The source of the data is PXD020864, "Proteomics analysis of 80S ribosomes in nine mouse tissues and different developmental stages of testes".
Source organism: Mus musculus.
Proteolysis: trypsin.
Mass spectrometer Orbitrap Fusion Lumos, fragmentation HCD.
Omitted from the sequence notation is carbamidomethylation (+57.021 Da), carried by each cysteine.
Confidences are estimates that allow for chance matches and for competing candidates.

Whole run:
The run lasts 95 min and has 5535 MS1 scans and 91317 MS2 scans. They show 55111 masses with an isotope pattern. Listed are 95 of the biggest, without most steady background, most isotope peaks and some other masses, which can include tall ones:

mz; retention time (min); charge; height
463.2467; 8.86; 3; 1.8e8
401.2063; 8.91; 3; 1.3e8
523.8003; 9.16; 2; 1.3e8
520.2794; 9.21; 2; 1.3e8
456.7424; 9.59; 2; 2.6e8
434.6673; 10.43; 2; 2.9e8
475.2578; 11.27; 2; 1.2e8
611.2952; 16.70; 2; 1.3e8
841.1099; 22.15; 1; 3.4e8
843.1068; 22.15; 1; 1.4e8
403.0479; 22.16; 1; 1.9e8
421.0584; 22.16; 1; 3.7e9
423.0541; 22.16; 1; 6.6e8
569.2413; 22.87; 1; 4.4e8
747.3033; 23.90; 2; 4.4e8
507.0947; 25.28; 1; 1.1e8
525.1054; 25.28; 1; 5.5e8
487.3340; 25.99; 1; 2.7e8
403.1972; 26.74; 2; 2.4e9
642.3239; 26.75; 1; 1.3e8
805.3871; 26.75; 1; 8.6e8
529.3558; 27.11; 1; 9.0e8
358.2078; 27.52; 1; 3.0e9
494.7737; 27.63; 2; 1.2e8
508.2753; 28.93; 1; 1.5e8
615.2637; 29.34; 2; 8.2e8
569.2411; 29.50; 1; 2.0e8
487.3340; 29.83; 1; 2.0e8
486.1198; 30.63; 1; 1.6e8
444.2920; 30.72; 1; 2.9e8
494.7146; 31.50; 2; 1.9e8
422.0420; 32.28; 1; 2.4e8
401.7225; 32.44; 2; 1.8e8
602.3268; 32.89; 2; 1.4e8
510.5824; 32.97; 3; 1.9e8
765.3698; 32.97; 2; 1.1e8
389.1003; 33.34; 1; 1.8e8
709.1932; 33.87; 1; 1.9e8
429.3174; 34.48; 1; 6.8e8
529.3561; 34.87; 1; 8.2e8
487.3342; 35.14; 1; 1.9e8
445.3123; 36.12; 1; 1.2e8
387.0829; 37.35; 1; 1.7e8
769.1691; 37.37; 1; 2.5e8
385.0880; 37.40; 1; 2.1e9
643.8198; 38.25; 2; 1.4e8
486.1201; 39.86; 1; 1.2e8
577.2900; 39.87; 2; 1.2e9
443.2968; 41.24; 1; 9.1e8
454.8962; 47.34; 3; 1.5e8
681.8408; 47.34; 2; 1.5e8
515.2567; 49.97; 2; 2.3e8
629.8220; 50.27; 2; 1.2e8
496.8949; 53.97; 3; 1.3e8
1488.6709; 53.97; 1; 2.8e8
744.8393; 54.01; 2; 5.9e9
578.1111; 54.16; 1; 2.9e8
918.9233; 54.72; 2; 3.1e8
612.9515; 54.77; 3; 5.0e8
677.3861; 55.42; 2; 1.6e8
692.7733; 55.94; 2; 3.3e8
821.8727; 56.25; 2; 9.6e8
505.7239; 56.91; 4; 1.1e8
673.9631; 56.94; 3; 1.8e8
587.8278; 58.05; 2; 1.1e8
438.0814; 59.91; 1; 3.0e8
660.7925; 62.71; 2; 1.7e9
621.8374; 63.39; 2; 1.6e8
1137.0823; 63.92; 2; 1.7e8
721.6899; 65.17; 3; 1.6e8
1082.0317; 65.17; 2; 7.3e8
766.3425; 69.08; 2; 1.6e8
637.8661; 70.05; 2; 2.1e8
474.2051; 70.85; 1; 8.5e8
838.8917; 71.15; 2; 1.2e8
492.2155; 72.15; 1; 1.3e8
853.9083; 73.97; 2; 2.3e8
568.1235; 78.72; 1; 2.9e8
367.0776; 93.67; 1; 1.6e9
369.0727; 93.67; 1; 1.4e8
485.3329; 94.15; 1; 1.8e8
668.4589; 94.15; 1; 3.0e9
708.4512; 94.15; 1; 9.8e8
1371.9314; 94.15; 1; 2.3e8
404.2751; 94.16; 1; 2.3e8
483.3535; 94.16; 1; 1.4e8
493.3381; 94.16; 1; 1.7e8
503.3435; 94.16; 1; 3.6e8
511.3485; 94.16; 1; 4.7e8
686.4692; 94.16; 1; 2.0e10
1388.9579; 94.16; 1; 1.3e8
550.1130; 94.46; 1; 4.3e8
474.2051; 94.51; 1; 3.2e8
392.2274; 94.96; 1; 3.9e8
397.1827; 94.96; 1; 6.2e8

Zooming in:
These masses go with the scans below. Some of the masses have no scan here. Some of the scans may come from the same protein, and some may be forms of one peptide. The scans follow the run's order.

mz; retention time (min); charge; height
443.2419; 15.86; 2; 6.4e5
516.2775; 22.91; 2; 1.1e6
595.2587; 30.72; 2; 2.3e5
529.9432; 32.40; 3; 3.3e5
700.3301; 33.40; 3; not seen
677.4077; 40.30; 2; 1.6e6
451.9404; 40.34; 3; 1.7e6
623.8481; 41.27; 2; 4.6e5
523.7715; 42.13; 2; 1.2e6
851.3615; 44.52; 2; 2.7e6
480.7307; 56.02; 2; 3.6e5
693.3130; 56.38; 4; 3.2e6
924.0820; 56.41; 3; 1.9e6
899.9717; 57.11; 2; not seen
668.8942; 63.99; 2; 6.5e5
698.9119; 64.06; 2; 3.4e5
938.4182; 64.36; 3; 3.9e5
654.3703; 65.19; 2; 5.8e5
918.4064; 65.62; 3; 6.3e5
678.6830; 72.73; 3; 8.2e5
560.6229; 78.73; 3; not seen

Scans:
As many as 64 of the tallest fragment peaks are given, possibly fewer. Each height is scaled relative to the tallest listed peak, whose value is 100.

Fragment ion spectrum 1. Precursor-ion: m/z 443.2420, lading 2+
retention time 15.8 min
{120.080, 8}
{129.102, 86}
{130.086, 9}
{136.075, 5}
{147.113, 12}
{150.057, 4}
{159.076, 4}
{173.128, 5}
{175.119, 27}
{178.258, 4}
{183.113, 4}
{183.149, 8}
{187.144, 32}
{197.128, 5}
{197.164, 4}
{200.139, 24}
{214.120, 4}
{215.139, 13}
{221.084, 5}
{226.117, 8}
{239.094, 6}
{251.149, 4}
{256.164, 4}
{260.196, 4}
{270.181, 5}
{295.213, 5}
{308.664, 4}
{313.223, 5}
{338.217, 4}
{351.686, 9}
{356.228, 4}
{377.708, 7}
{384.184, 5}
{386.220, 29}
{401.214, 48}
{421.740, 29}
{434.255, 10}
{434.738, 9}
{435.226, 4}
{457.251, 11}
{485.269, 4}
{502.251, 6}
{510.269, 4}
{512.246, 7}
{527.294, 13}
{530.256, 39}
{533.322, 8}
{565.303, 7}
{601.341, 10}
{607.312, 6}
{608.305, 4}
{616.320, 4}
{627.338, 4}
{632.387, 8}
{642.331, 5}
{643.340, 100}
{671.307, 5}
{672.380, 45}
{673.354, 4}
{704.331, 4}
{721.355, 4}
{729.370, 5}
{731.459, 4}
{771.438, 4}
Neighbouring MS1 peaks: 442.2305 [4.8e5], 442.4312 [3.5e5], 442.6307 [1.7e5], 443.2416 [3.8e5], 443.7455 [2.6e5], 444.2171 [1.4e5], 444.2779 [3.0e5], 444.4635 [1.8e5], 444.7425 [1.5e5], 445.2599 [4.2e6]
Candidate: [Carbamyl]-AKLEPER
Confidence in the match: 0.85
Other contenders: none
Interpreted peaks: 175.119: y1 +R, 401.214: y3 +PE, 530.256: y4 +E, 643.340: y5 +L, 771.438: y6 +K, 386.220: y6(2+), 356.228: b3 +[Carbamyl]-AKL, 485.269: b4 +E, 384.184: y3-NH3, 512.246: y4-H2O, 377.708: y6-NH3(2+), 226.117: b2-NH3, 338.217: b3-H2O, 565.303: b5-NH3

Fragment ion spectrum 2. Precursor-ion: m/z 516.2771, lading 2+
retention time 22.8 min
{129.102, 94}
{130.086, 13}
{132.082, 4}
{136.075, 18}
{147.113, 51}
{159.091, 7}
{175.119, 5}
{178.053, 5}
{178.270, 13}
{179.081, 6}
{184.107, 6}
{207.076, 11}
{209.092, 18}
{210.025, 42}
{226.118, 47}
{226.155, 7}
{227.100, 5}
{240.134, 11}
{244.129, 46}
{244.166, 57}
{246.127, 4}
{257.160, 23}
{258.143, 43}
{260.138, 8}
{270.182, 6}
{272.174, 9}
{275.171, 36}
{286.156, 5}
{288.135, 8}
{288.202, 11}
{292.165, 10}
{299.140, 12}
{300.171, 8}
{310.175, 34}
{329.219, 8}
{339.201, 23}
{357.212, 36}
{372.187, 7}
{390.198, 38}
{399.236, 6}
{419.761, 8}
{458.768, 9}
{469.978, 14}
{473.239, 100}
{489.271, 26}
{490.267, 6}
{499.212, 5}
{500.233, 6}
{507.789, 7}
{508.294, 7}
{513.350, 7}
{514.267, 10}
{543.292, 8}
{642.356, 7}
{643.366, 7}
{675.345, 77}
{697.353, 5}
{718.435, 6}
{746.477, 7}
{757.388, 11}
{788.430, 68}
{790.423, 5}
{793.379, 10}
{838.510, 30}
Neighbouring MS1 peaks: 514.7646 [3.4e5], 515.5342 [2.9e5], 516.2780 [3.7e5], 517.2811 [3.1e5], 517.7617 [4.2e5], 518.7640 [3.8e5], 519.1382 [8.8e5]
Candidate: DKIWVDQK
Confidence in the match: 0.99
Other contenders: none
Interpreted peaks: 147.113: y1 +K, 275.171: y2 +Q, 390.198: y3 +D, 489.271: y4 +V, 675.345: y5 +W, 788.430: y6 +I, 458.768: y7(2+) +K, 244.129: b2 +DK, 357.212: b3 +I, 543.292: b4 +W, 642.356: b5 +V, 757.388: b6 +D, 129.102: y1-H2O, 130.086: y1-NH3, 257.160: y2-H2O, 258.143: y2-NH3, 372.187: y3-H2O, 226.118: b2-H2O, 227.100: b2-NH3, 339.201: b3-H2O, 329.219: a3, 272.174: IW-CO internal, 286.156: WV internal, 300.171: IW internal, 399.236: IWV internal, 514.267: IWVD internal, 159.091: imm W

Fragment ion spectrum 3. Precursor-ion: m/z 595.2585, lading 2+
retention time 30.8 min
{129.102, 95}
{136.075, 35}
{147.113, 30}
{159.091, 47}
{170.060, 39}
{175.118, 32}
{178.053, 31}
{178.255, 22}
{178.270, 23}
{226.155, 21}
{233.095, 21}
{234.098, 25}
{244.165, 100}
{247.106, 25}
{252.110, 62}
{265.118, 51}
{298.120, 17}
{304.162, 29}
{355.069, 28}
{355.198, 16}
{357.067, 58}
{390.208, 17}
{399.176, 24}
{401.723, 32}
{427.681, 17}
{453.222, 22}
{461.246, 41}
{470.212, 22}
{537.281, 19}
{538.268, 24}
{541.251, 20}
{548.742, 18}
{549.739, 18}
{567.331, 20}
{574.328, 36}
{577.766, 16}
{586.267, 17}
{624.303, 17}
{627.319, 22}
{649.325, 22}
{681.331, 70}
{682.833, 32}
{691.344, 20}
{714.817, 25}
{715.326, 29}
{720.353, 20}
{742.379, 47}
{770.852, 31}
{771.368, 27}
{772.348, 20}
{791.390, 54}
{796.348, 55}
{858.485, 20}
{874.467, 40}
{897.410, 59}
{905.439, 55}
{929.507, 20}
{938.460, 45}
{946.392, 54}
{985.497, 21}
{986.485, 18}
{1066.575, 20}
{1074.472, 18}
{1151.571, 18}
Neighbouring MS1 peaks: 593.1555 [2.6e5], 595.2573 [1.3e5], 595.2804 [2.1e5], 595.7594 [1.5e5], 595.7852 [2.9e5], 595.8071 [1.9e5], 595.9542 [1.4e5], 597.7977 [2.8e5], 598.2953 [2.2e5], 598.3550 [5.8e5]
Candidate: EYTDGSFTNR
Confidence in the match: 0.99
Other contenders: none
Interpreted peaks: 175.118: y1 +R, 390.208: y3 +TN, 537.281: y4 +F, 624.303: y5 +S, 681.331: y6 +G, 796.348: y7 +D, 897.410: y8 +T, 265.118: a2, 136.075: imm Y

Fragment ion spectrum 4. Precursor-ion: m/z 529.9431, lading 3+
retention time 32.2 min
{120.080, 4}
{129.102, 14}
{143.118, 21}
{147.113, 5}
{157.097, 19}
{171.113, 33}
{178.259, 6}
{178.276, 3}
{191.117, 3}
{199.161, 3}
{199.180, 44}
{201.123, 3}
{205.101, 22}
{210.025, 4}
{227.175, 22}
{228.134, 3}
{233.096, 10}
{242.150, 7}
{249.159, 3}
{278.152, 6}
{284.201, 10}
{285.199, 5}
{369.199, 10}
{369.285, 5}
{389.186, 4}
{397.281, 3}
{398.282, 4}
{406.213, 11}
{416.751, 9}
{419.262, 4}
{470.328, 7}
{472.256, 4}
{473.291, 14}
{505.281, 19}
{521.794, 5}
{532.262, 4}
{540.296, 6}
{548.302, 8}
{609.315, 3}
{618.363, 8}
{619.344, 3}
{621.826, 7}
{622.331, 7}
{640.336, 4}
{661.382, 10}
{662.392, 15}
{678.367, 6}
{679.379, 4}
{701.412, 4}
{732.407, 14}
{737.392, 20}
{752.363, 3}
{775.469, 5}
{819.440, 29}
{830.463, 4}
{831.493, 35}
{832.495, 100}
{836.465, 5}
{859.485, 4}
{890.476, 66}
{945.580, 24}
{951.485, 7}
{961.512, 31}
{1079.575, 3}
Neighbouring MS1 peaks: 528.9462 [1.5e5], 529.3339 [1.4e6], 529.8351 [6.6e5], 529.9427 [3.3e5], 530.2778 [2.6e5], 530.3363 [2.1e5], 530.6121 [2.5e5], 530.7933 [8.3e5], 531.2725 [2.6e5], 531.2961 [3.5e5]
Candidate: TMIYKDVPENLHK
Confidence in the match: 0.99
Other contenders: none
Interpreted peaks: 147.113: y1 +K, 640.336: y5, 737.392: y6 +P, 369.199: y6(2+), 836.465: y7 +V, 951.485: y8 +D, 1079.575: y9 +K, 540.296: y9(2+), 621.826: y10(2+) +Y, 678.367: y11(2+) +I, 233.096: b2 +TM, 752.363: b6, 129.102: y1-H2O, 622.331: y5-H2O, 819.440: y7-NH3, 205.101: a2
Apparently also in the isolation window: VAASNIVQMK/2 at m/z 530.79, with 171.113: b2, 242.150: b3, 278.152: y2, 406.213: y3, 505.281: y4, 618.363: y5, 732.407: y6, 890.476: y8, 961.512: y9

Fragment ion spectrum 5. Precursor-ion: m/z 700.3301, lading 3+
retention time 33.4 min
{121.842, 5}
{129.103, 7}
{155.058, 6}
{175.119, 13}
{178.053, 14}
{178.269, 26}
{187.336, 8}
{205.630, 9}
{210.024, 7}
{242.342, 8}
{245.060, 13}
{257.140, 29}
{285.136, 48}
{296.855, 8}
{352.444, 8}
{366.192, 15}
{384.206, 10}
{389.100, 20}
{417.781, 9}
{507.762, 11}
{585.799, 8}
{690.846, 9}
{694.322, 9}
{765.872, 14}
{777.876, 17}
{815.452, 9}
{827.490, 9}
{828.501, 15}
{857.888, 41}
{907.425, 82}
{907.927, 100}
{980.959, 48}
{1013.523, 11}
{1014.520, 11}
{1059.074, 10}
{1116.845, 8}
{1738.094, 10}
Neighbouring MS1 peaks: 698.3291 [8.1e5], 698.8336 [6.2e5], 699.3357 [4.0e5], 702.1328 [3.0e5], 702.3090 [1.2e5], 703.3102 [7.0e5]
Candidate: HFVCSSAGNAGMATAYAARR with an M+1 precursor
Confidence in the match: 0.90
Other contenders: none
Interpreted peaks: 175.119: y1 +R, 690.846: y14(2+), 777.876: y16(2+) +SS, 857.888: y17(2+) +C, 907.425: y18(2+) +V, 980.959: y19(2+) +F, 285.136: b2 +HF, 384.206: b3 +V, 366.192: b3-H2O, 257.140: a2, 694.322: prec-NH3(3+), 907.927: y18(2+) iso1

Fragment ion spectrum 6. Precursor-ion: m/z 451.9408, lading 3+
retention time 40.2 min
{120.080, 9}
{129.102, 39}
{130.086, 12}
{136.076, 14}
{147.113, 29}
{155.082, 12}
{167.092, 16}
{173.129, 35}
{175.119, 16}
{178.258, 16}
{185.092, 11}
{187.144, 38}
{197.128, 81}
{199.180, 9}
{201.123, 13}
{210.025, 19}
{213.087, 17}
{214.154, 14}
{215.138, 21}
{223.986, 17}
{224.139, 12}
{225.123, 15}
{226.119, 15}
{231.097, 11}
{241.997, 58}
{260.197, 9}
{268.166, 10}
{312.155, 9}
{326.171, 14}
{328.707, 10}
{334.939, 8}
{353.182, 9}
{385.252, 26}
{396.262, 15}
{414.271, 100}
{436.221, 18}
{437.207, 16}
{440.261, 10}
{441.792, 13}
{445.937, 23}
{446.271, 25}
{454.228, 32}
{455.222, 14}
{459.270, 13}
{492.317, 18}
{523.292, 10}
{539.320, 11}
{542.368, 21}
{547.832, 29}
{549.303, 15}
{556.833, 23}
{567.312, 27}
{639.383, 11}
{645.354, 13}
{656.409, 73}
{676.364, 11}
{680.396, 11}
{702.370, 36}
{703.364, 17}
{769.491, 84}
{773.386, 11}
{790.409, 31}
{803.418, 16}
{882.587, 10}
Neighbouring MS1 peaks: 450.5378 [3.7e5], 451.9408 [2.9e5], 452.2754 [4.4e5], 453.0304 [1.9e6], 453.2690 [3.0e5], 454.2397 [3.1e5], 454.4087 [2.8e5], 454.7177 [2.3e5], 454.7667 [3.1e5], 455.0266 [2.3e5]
Candidate: QLETILNKPGLK
Confidence in the match: 0.99
Other contenders: none
Interpreted peaks: 147.113: y1 +K, 260.197: y2 +L, 414.271: y4 +PG, 542.368: y5 +K, 656.409: y6 +N, 328.707: y6(2+), 769.491: y7 +L, 385.252: y7(2+), 882.587: y8 +I, 441.792: y8(2+), 492.317: y9(2+) +T, 556.833: y10(2+) +E, 129.102: y1-H2O, 130.086: y1-NH3, 396.262: y4-H2O, 639.383: y6-NH3, 547.832: y10-H2O(2+), 224.139: b2-H2O, 225.123: b2-NH3, 353.182: b3-H2O, 454.228: b4-H2O, 567.312: b5-H2O, 680.396: b6-H2O, 214.154: a2, 445.937: prec-H2O(3+), 446.271: prec-NH3(3+), 155.082: PG internal, 187.144: TI-CO internal, 197.128: TI-H2O internal, 213.087: ET-H2O internal, 215.138: TI internal, 231.097: ET internal, 268.166: PGL internal

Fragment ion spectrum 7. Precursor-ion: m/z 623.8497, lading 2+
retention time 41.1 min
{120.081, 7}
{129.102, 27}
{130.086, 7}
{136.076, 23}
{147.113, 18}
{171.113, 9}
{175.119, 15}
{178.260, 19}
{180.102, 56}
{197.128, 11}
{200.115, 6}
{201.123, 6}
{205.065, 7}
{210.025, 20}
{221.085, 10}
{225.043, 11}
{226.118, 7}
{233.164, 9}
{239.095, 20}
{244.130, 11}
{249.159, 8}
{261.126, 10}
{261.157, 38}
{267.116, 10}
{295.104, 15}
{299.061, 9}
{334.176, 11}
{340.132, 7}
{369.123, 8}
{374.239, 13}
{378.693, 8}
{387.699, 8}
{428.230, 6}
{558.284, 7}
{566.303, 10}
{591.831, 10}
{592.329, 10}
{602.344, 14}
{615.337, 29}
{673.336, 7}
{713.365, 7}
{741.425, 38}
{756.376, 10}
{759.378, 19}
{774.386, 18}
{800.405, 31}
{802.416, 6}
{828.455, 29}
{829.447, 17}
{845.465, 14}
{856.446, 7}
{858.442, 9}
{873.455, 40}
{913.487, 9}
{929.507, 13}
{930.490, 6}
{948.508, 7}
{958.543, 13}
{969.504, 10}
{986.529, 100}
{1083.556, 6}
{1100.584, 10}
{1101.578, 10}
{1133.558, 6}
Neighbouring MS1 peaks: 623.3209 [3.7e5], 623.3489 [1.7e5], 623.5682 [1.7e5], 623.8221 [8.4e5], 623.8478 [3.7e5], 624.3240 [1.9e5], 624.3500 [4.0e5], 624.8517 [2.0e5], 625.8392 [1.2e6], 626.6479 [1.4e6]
Candidate: [Carbamyl]-RVPGGYTVINK
Confidence in the match: 0.80
Other contenders: none
Interpreted peaks: 147.113: y1 +K, 261.157: y2 +N, 374.239: y3 +I, 948.508: y9, 200.115: b1 +[Carbamyl]-R, 673.336: b6, 774.386: b7 +T, 387.699: b7(2+), 873.455: b8 +V, 986.529: b9 +I, 1100.584: b10 +N, 129.102: y1-H2O, 130.086: y1-NH3, 244.130: y2-NH3, 930.490: y9-H2O, 756.376: b7-H2O, 378.693: b7-H2O(2+), 856.446: b8-NH3, 428.230: b8-H2O(2+), 969.504: b9-NH3, 1083.556: b10-NH3, 845.465: a8, 958.543: a9, 615.337: prec-NH3(2+), 136.076: imm Y

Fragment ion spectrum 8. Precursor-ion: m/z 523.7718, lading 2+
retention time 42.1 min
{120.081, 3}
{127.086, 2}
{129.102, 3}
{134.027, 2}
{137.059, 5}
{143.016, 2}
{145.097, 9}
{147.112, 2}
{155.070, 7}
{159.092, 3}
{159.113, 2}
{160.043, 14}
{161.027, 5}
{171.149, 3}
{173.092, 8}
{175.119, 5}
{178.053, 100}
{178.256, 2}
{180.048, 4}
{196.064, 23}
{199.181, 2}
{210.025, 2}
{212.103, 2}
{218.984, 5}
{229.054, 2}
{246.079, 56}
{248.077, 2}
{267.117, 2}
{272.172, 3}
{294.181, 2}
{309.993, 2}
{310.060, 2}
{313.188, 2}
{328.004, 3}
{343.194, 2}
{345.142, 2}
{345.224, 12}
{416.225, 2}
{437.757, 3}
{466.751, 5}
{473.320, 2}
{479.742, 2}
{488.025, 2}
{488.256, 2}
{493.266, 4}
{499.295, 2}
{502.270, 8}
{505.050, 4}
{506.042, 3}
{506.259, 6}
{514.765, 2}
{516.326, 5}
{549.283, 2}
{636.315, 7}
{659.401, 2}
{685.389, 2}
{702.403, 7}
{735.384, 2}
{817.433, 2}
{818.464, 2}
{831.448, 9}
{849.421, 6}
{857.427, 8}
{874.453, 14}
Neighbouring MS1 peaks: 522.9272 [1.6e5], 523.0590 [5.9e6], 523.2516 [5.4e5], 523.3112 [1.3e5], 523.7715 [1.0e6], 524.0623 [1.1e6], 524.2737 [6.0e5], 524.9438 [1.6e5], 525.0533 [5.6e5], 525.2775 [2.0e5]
Candidate: ATGDWK[Carbamyl]GLR
Confidence in the match: 0.90
Other contenders: none
Interpreted peaks: 175.119: y1 +R, 345.224: y3 +GL, 516.326: y4 +K[Carbamyl], 702.403: y5 +W, 817.433: y6 +D, 874.453: y7 +G, 488.256: y8(2+) +T, 173.092: b2 +AT, 345.142: b4 +GD, 499.295: y4-NH3, 343.194: y5-NH3(2+), 857.427: y7-NH3, 479.742: y8-NH3(2+), 212.103: b3-H2O, 145.097: a2, 514.765: prec-H2O(2+), 159.092: imm W

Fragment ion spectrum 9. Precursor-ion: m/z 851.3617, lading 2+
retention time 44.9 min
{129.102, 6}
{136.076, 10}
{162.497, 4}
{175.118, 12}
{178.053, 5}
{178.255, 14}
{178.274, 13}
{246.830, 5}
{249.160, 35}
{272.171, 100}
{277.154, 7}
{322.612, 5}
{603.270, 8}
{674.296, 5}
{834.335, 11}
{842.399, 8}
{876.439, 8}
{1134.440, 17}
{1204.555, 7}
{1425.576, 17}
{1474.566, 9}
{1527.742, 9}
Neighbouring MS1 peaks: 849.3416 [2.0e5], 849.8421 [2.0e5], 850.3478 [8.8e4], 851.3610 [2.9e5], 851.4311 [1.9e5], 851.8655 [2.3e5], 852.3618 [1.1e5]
Candidate: YISGFGNECASEDPR
Confidence in the match: 0.90
Other contenders: none
Interpreted peaks: 175.118: y1 +R, 272.171: y2 +P, 603.270: y5 +SED, 834.335: y7 +CA, 1134.440: y10 +GNE, 1425.576: y13 +SGF, 277.154: b2 +YI, 249.160: a2, 136.076: imm Y

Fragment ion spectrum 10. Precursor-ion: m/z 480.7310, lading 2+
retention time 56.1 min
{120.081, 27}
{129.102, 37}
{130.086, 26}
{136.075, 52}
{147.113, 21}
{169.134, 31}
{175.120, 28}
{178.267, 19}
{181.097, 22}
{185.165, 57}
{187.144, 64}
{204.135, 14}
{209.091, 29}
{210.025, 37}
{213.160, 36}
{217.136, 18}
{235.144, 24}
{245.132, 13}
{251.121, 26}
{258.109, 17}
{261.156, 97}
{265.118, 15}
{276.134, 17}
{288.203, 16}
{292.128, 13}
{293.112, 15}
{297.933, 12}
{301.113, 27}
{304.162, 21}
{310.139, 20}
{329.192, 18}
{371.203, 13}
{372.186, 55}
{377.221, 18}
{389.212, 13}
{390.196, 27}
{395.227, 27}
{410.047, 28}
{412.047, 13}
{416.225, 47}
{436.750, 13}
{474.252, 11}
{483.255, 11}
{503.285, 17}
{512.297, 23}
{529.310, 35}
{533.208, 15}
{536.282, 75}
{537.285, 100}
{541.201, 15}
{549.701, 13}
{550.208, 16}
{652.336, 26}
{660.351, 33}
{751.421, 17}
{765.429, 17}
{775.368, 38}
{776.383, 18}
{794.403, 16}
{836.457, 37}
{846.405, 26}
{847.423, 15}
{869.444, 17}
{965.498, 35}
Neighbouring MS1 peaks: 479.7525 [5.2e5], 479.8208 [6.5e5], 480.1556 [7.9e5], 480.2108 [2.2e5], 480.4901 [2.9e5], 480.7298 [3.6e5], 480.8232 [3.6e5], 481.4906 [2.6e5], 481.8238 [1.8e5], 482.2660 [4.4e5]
Candidate: [Carbamyl]-AADMLSGPR
Confidence in the match: 0.40
Other contenders: none
Interpreted peaks: 175.120: y1 +R, 329.192: y3 +GP, 416.225: y4 +S, 529.310: y5 +L, 660.351: y6 +M, 775.368: y7 +D, 846.405: y8 +A, 301.113: b3 +[Carbamyl]-AAD

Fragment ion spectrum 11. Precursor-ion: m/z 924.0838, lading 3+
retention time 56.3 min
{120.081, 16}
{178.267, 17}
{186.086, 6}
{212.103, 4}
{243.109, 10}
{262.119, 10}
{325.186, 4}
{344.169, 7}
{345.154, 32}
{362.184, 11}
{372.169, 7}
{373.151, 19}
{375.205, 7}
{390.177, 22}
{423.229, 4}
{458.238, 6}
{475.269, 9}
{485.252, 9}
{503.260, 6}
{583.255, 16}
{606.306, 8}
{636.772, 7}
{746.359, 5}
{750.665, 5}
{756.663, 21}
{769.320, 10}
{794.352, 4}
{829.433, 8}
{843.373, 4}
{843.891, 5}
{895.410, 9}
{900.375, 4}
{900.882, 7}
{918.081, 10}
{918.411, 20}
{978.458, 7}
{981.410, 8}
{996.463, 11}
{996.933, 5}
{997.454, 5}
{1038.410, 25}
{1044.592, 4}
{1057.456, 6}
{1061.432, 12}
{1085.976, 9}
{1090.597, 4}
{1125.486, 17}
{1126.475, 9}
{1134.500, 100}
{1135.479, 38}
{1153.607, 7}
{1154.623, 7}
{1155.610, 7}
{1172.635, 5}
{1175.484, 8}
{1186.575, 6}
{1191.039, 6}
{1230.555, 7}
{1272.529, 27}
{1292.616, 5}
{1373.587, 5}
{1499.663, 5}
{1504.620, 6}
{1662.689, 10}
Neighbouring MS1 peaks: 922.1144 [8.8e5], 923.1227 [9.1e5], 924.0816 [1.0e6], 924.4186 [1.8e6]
Candidate: QGGFLPGGGSLHSAMTPHGPDADCFEK
Confidence in the match: 0.99
Other contenders: none
Interpreted peaks: 423.229: y3 +FEK, 583.255: y4 +C, 769.320: y6 +AD, 981.410: y8 +PD, 1038.410: y9 +G, 1175.484: y10 +H, 1272.529: y11 +P, 636.772: y11(2+), 1373.587: y12 +T, 1504.620: y13 +M, 1662.689: y15 +SA, 900.375: y16(2+) +H, 1057.456: y20(2+), 1085.976: y21(2+) +G, 1134.500: y22(2+) +P, 1191.039: y23(2+) +L, 186.086: b2 +QG, 243.109: b3 +G, 390.177: b4 +F, 503.260: b5 +L, 895.410: b19(2+), 1125.486: y22-H2O(2+), 372.169: b4-H2O, 373.151: b4-NH3, 485.252: b5-H2O, 362.184: a4, 475.269: a5, 918.081: prec-H2O(3+), 918.411: prec-NH3(3+), 212.103: PGG internal, 262.119: GGF internal, 325.186: LPGG internal, 375.205: GGFL internal, 120.081: imm F, 900.882: y16(2+) iso1

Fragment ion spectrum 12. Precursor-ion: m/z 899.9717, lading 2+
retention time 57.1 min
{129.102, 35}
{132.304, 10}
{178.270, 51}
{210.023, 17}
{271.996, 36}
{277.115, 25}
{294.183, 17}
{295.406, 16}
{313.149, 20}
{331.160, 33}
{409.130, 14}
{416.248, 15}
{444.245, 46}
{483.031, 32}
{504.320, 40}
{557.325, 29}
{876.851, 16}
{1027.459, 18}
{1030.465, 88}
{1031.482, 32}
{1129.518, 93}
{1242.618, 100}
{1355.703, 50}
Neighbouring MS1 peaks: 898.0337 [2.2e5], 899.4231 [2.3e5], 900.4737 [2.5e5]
Candidate: SKDIILVSYCTLGSSR
Confidence in the match: 0.90
Other contenders: none
Interpreted peaks: 1030.465: y9, 1129.518: y10 +V, 1242.618: y11 +L, 1355.703: y12 +I, 331.160: b3 +SKD, 444.245: b4 +I, 557.325: b5 +I, 313.149: b3-H2O, 416.248: a4

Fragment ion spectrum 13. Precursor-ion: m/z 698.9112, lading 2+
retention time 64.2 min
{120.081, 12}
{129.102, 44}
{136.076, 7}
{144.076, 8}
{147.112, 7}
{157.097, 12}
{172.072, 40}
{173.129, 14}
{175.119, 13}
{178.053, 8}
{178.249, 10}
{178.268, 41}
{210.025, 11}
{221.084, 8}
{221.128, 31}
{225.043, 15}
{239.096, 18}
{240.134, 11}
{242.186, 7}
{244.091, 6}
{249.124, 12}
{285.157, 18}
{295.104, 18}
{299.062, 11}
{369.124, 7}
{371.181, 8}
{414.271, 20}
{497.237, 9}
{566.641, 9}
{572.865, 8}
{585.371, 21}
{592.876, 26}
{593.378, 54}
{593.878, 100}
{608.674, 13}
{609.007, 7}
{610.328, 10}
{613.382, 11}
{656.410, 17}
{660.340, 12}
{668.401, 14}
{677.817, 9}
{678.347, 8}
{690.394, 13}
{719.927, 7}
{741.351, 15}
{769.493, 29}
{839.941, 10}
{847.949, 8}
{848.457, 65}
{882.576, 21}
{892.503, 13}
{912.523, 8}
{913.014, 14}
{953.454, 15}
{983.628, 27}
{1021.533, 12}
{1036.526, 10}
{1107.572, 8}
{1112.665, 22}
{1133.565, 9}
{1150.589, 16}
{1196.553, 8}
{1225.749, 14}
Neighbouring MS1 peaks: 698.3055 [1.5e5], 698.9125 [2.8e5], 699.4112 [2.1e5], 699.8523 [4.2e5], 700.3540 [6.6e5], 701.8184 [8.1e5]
Relative to scan 6, this peptide measures about 43.01 Da heavier. The peaks in common include that scan's y1, y4, y6, y7 and y8.
Candidate: [Carbamyl]-QLETILNKPGLK
Confidence in the match: 0.90
Other contenders: none
Interpreted peaks: 147.112: y1 +K, 414.271: y4 +PGL, 656.410: y6 +NK, 769.493: y7 +L, 882.576: y8 +I, 983.628: y9 +T, 1112.665: y10 +E, 1225.749: y11 +L, 613.382: y11(2+), 172.072: b1 +[Carbamyl]-Q, 285.157: b2 +L, 129.102: y1-H2O, 242.186: y2-H2O, 497.237: b4-H2O, 610.328: b5-H2O, 144.076: a1, 690.394: prec-NH3(2+)

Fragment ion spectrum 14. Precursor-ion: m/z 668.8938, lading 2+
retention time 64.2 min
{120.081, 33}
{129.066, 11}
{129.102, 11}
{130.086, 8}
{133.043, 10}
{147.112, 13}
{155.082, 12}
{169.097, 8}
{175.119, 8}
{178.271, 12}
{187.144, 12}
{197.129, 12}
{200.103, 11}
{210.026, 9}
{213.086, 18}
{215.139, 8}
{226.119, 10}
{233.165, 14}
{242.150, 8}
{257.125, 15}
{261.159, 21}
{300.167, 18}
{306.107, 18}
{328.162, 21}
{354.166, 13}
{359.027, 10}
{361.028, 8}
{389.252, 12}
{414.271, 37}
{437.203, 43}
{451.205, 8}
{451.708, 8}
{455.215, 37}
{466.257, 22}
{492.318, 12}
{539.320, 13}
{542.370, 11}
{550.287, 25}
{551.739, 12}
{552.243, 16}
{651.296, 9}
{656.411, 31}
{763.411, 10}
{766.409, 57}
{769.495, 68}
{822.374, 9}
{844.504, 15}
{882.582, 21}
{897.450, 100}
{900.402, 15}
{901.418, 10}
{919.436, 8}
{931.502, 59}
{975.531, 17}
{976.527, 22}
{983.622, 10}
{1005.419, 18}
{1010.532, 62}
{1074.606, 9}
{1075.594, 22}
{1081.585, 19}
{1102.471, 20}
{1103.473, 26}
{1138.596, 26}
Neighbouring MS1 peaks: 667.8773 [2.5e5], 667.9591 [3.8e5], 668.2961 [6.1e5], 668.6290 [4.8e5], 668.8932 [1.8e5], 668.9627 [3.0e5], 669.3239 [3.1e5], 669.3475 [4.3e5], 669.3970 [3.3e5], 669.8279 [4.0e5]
Relative to scan 6, the neutral mass is about 17.03 Da lighter. Shared peaks include that scan's y1, y4, y5, y6, y7, y8 and y9(2+).
Candidate: [Gln->pyro-Glu]-QLETILNKPGLK
Confidence in the match: 0.99
Other contenders: none
Interpreted peaks: 147.112: y1 +K, 414.271: y4 +PGL, 542.370: y5 +K, 656.411: y6 +N, 769.495: y7 +L, 882.582: y8 +I, 983.622: y9 +T, 492.318: y9(2+), 354.166: b3 +[Gln->pyro-Glu]-QLE, 455.215: b4 +T, 129.102: y1-H2O, 130.086: y1-NH3, 437.203: b4-H2O, 550.287: b5-H2O, 197.129: a2
Apparently also in the isolation window: GAAGALMVYDITR/2 at m/z 669.35, with 129.066: b2, 175.119: y1, 200.103: b3, 257.125: b4, 328.162: b5, 389.252: y3, 766.409: y6, 897.450: y7, 1010.532: y8, 1138.596: y10

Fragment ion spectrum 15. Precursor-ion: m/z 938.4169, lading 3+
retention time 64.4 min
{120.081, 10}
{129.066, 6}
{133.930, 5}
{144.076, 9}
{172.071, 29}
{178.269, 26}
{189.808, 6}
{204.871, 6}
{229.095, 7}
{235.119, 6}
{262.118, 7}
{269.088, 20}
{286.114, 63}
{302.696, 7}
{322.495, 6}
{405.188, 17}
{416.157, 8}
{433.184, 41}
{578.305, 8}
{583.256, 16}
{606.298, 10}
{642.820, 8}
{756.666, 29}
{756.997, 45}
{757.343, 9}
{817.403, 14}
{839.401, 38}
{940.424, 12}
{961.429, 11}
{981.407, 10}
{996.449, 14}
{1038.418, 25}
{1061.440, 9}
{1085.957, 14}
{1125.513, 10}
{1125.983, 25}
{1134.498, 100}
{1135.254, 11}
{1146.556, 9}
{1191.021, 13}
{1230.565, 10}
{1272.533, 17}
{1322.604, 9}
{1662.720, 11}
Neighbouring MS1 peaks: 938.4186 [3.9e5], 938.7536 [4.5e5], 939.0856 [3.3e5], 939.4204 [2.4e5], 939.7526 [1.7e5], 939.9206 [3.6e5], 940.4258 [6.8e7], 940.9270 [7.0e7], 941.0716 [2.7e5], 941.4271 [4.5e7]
Candidate: [Carbamyl]-QGGFLPGGGSLHSAMTPHGPDADCFEK
Confidence in the match: 0.40
Other contenders: none
Interpreted peaks: 583.256: y4, 981.407: y8, 1038.418: y9 +G, 1272.533: y11 +PH, 1662.720: y15, 1085.957: y21(2+), 1134.498: y22(2+) +P, 1191.021: y23(2+) +L, 172.071: b1 +[Carbamyl]-Q, 229.095: b2 +G, 286.114: b3 +G, 433.184: b4 +F, 1125.983: y22-NH3(2+), 269.088: b3-NH3, 416.157: b4-NH3, 144.076: a1, 405.188: a4, 235.119: PH internal, 262.118: GGF internal, 120.081: imm F

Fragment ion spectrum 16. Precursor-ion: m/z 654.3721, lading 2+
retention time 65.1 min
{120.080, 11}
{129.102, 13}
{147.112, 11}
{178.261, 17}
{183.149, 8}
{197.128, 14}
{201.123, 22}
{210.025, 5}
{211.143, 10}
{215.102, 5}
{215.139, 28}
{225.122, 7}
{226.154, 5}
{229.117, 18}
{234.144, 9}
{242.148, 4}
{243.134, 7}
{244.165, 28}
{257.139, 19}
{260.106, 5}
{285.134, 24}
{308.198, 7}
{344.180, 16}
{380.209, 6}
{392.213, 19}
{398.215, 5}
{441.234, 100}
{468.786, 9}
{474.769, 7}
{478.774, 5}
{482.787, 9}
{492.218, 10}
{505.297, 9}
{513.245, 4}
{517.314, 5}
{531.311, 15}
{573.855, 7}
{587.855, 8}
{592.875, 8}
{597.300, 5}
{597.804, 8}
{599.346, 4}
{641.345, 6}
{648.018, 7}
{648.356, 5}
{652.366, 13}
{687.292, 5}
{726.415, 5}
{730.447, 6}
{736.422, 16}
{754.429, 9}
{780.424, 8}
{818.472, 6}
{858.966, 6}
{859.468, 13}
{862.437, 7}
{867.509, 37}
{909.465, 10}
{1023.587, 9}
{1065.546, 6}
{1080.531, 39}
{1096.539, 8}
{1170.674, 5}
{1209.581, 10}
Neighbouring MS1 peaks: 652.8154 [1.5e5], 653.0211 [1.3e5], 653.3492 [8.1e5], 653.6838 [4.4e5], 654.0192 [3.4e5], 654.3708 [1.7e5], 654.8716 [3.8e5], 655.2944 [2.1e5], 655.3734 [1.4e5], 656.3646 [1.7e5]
Candidate: HFIDKLLPPID
Confidence in the match: 0.99
Other contenders: none
Interpreted peaks: 344.180: y3 +PID, 441.234: y4 +P, 1170.674: y10, 285.134: b2 +HF, 398.215: b3 +I, 513.245: b4 +D, 641.345: b5 +K, 754.429: b6 +L, 867.509: b7 +L, 482.787: b8(2+) +P, 531.311: b9(2+) +P, 587.855: b10(2+) +I, 229.117: y2-H2O, 380.209: b3-H2O, 736.422: b6-H2O, 257.139: a2, 308.198: LPP internal, 120.080: imm F

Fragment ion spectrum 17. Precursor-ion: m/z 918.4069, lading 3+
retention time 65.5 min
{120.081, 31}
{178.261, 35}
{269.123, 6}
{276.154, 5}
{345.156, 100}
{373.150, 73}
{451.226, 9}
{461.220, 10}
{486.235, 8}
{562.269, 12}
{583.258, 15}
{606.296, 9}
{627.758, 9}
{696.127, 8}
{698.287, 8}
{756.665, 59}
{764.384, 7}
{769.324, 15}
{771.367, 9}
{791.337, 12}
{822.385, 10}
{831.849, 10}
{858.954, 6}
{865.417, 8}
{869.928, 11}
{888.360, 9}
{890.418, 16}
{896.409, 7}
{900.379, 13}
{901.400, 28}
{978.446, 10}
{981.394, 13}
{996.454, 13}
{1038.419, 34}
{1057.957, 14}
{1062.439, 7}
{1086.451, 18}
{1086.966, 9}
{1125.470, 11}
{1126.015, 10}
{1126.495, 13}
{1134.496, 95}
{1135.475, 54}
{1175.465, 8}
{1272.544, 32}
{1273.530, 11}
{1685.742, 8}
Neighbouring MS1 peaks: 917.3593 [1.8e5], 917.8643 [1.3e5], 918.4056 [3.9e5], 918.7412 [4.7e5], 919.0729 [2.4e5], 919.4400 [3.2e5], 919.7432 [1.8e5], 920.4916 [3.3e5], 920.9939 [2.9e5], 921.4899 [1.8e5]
Compared with scan 11, the neutral mass is about 17.03 Da lighter. Shared peaks include scan 11's y4, y6, y8, y9, y10, y11, y16(2+) and y22(2+). Moved by the same mass: that scan's b4 to 373.150, b5 to 486.235.
Candidate: [Gln->pyro-Glu]-QGGFLPGGGSLHSAMTPHGPDADCFEK
Confidence in the match: 0.90
Other contenders: none
Interpreted peaks: 276.154: y2 +EK, 583.258: y4 +CF, 698.287: y5 +D, 769.324: y6 +A, 981.394: y8 +PD, 1038.419: y9 +G, 1175.465: y10 +H, 1272.544: y11 +P, 831.849: y15(2+), 900.379: y16(2+) +H, 1134.496: y22(2+), 373.150: b4, 486.235: b5 +L, 627.758: y11-H2O(2+), 1125.470: y22-H2O(2+), 345.156: a4, 269.123: PGGG internal, 120.081: imm F

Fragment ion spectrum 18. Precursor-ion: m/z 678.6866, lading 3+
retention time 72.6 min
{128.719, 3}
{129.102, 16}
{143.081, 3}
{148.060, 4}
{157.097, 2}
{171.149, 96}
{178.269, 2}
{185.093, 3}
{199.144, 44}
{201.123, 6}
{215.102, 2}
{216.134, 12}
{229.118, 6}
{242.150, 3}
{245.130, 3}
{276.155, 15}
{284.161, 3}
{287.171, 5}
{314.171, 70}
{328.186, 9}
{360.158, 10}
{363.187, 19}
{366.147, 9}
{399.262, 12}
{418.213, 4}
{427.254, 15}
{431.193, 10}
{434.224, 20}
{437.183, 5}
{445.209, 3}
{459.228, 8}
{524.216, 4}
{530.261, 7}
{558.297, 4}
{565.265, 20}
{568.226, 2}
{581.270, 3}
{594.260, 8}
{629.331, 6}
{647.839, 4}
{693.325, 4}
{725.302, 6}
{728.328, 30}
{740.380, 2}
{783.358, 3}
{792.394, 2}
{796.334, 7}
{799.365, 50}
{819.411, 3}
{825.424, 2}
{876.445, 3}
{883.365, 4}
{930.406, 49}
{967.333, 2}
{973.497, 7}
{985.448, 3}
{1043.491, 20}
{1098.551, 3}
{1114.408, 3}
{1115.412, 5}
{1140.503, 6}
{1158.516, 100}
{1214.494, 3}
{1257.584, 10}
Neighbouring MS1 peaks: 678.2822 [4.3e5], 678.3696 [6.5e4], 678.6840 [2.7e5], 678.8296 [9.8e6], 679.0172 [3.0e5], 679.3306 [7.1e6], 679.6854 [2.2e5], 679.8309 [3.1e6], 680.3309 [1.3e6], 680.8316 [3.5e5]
Candidate: SPVLLDDPVLCAMANKYK
Confidence in the match: 0.90
Other contenders: none
Interpreted peaks: 825.424: y7, 985.448: y8 +C, 1098.551: y9 +L, 647.839: y11(2+) +PV, 819.411: y14(2+) +LDD, 185.093: b2 +SP, 284.161: b3 +V, 740.380: b7, 129.102: y1-H2O, 157.097: a2
Apparently also in the isolation window: VVDLMAYMASKE/2 at m/z 678.83, with 148.060: y1, 199.144: b2, 276.155: y2, 314.171: b3, 363.187: y3, 427.254: b4, 434.224: y4, 558.297: b5, 565.265: y5, 629.331: b6, 728.328: y6, 792.394: b7, 799.365: y7, 930.406: y8, 1043.491: y9, 1158.516: y10, 1257.584: y11

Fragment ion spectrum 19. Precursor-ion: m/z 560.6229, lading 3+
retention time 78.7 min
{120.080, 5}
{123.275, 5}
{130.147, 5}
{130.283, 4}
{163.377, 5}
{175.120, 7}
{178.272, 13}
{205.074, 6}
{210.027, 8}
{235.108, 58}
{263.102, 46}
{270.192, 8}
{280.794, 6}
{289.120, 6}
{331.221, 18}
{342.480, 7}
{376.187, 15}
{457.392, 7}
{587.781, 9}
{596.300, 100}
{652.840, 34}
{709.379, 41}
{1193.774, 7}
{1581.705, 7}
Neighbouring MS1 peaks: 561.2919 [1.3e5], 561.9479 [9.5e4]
Candidate: DFLIPVAWYEDRR
Confidence in the match: 0.90
Other contenders: none
Interpreted peaks: 175.120: y1 +R, 331.221: y2 +R, 596.300: y9(2+), 652.840: y10(2+) +I, 709.379: y11(2+) +L, 263.102: b2 +DF, 376.187: b3 +L, 587.781: y9-NH3(2+), 235.108: a2, 120.080: imm F

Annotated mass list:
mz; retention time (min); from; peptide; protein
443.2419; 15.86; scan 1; [Carbamyl]-AKLEPER; Hgd
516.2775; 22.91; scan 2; DKIWVDQK; Akr1c14
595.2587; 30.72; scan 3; EYTDGSFTNR; Cp
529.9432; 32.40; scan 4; TMIYKDVPENLHK; Lactb2
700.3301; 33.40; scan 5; HFVCSSAGNAGMATAYAARR with an M+1 precursor; Sds
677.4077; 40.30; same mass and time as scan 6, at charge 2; QLETILNKPGLK; Akr1c14
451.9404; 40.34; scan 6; QLETILNKPGLK; Akr1c14
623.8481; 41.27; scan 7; [Carbamyl]-RVPGGYTVINK (uncertain); Hgd, if the peptide is right
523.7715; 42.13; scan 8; ATGDWK[Carbamyl]GLR; Rpl12
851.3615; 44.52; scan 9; YISGFGNECASEDPR; Hgd
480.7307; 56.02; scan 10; [Carbamyl]-AADMLSGPR (only a guess); Aldh4a1, if the peptide is right
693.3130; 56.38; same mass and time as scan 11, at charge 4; QGGFLPGGGSLHSAMTPHGPDADCFEK; Hgd
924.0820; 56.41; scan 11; QGGFLPGGGSLHSAMTPHGPDADCFEK; Hgd
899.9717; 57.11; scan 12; SKDIILVSYCTLGSSR; Akr1c14
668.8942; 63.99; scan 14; [Gln->pyro-Glu]-QLETILNKPGLK; Akr1c14
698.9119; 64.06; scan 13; [Carbamyl]-QLETILNKPGLK; Akr1c14
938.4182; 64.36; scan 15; [Carbamyl]-QGGFLPGGGSLHSAMTPHGPDADCFEK (only a guess); Hgd, if the peptide is right
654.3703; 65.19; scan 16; HFIDKLLPPID; Lypla1
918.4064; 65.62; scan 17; [Gln->pyro-Glu]-QGGFLPGGGSLHSAMTPHGPDADCFEK; Hgd
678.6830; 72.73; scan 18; SPVLLDDPVLCAMANKYK; Akr1c14
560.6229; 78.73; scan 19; DFLIPVAWYEDRR; Hgd

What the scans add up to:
- Scans 1, 9, 11, 17 and 19: 4 peptides of Homogentisate 1,2-dioxygenase (Hgd, O09173). These scans cover residues 6-20, 226-238, 354-380 and 384-390 of its 445 residues. Scans 7 and 15 may belong here too.
- Scans 2, 6, 12, 13, 14 and 18: 4 peptides of 3-alpha-hydroxysteroid dehydrogenase type 1 (Akr1c14, Q91WT7). These scans cover residues 172-183 and 208-249 of its 323 residues.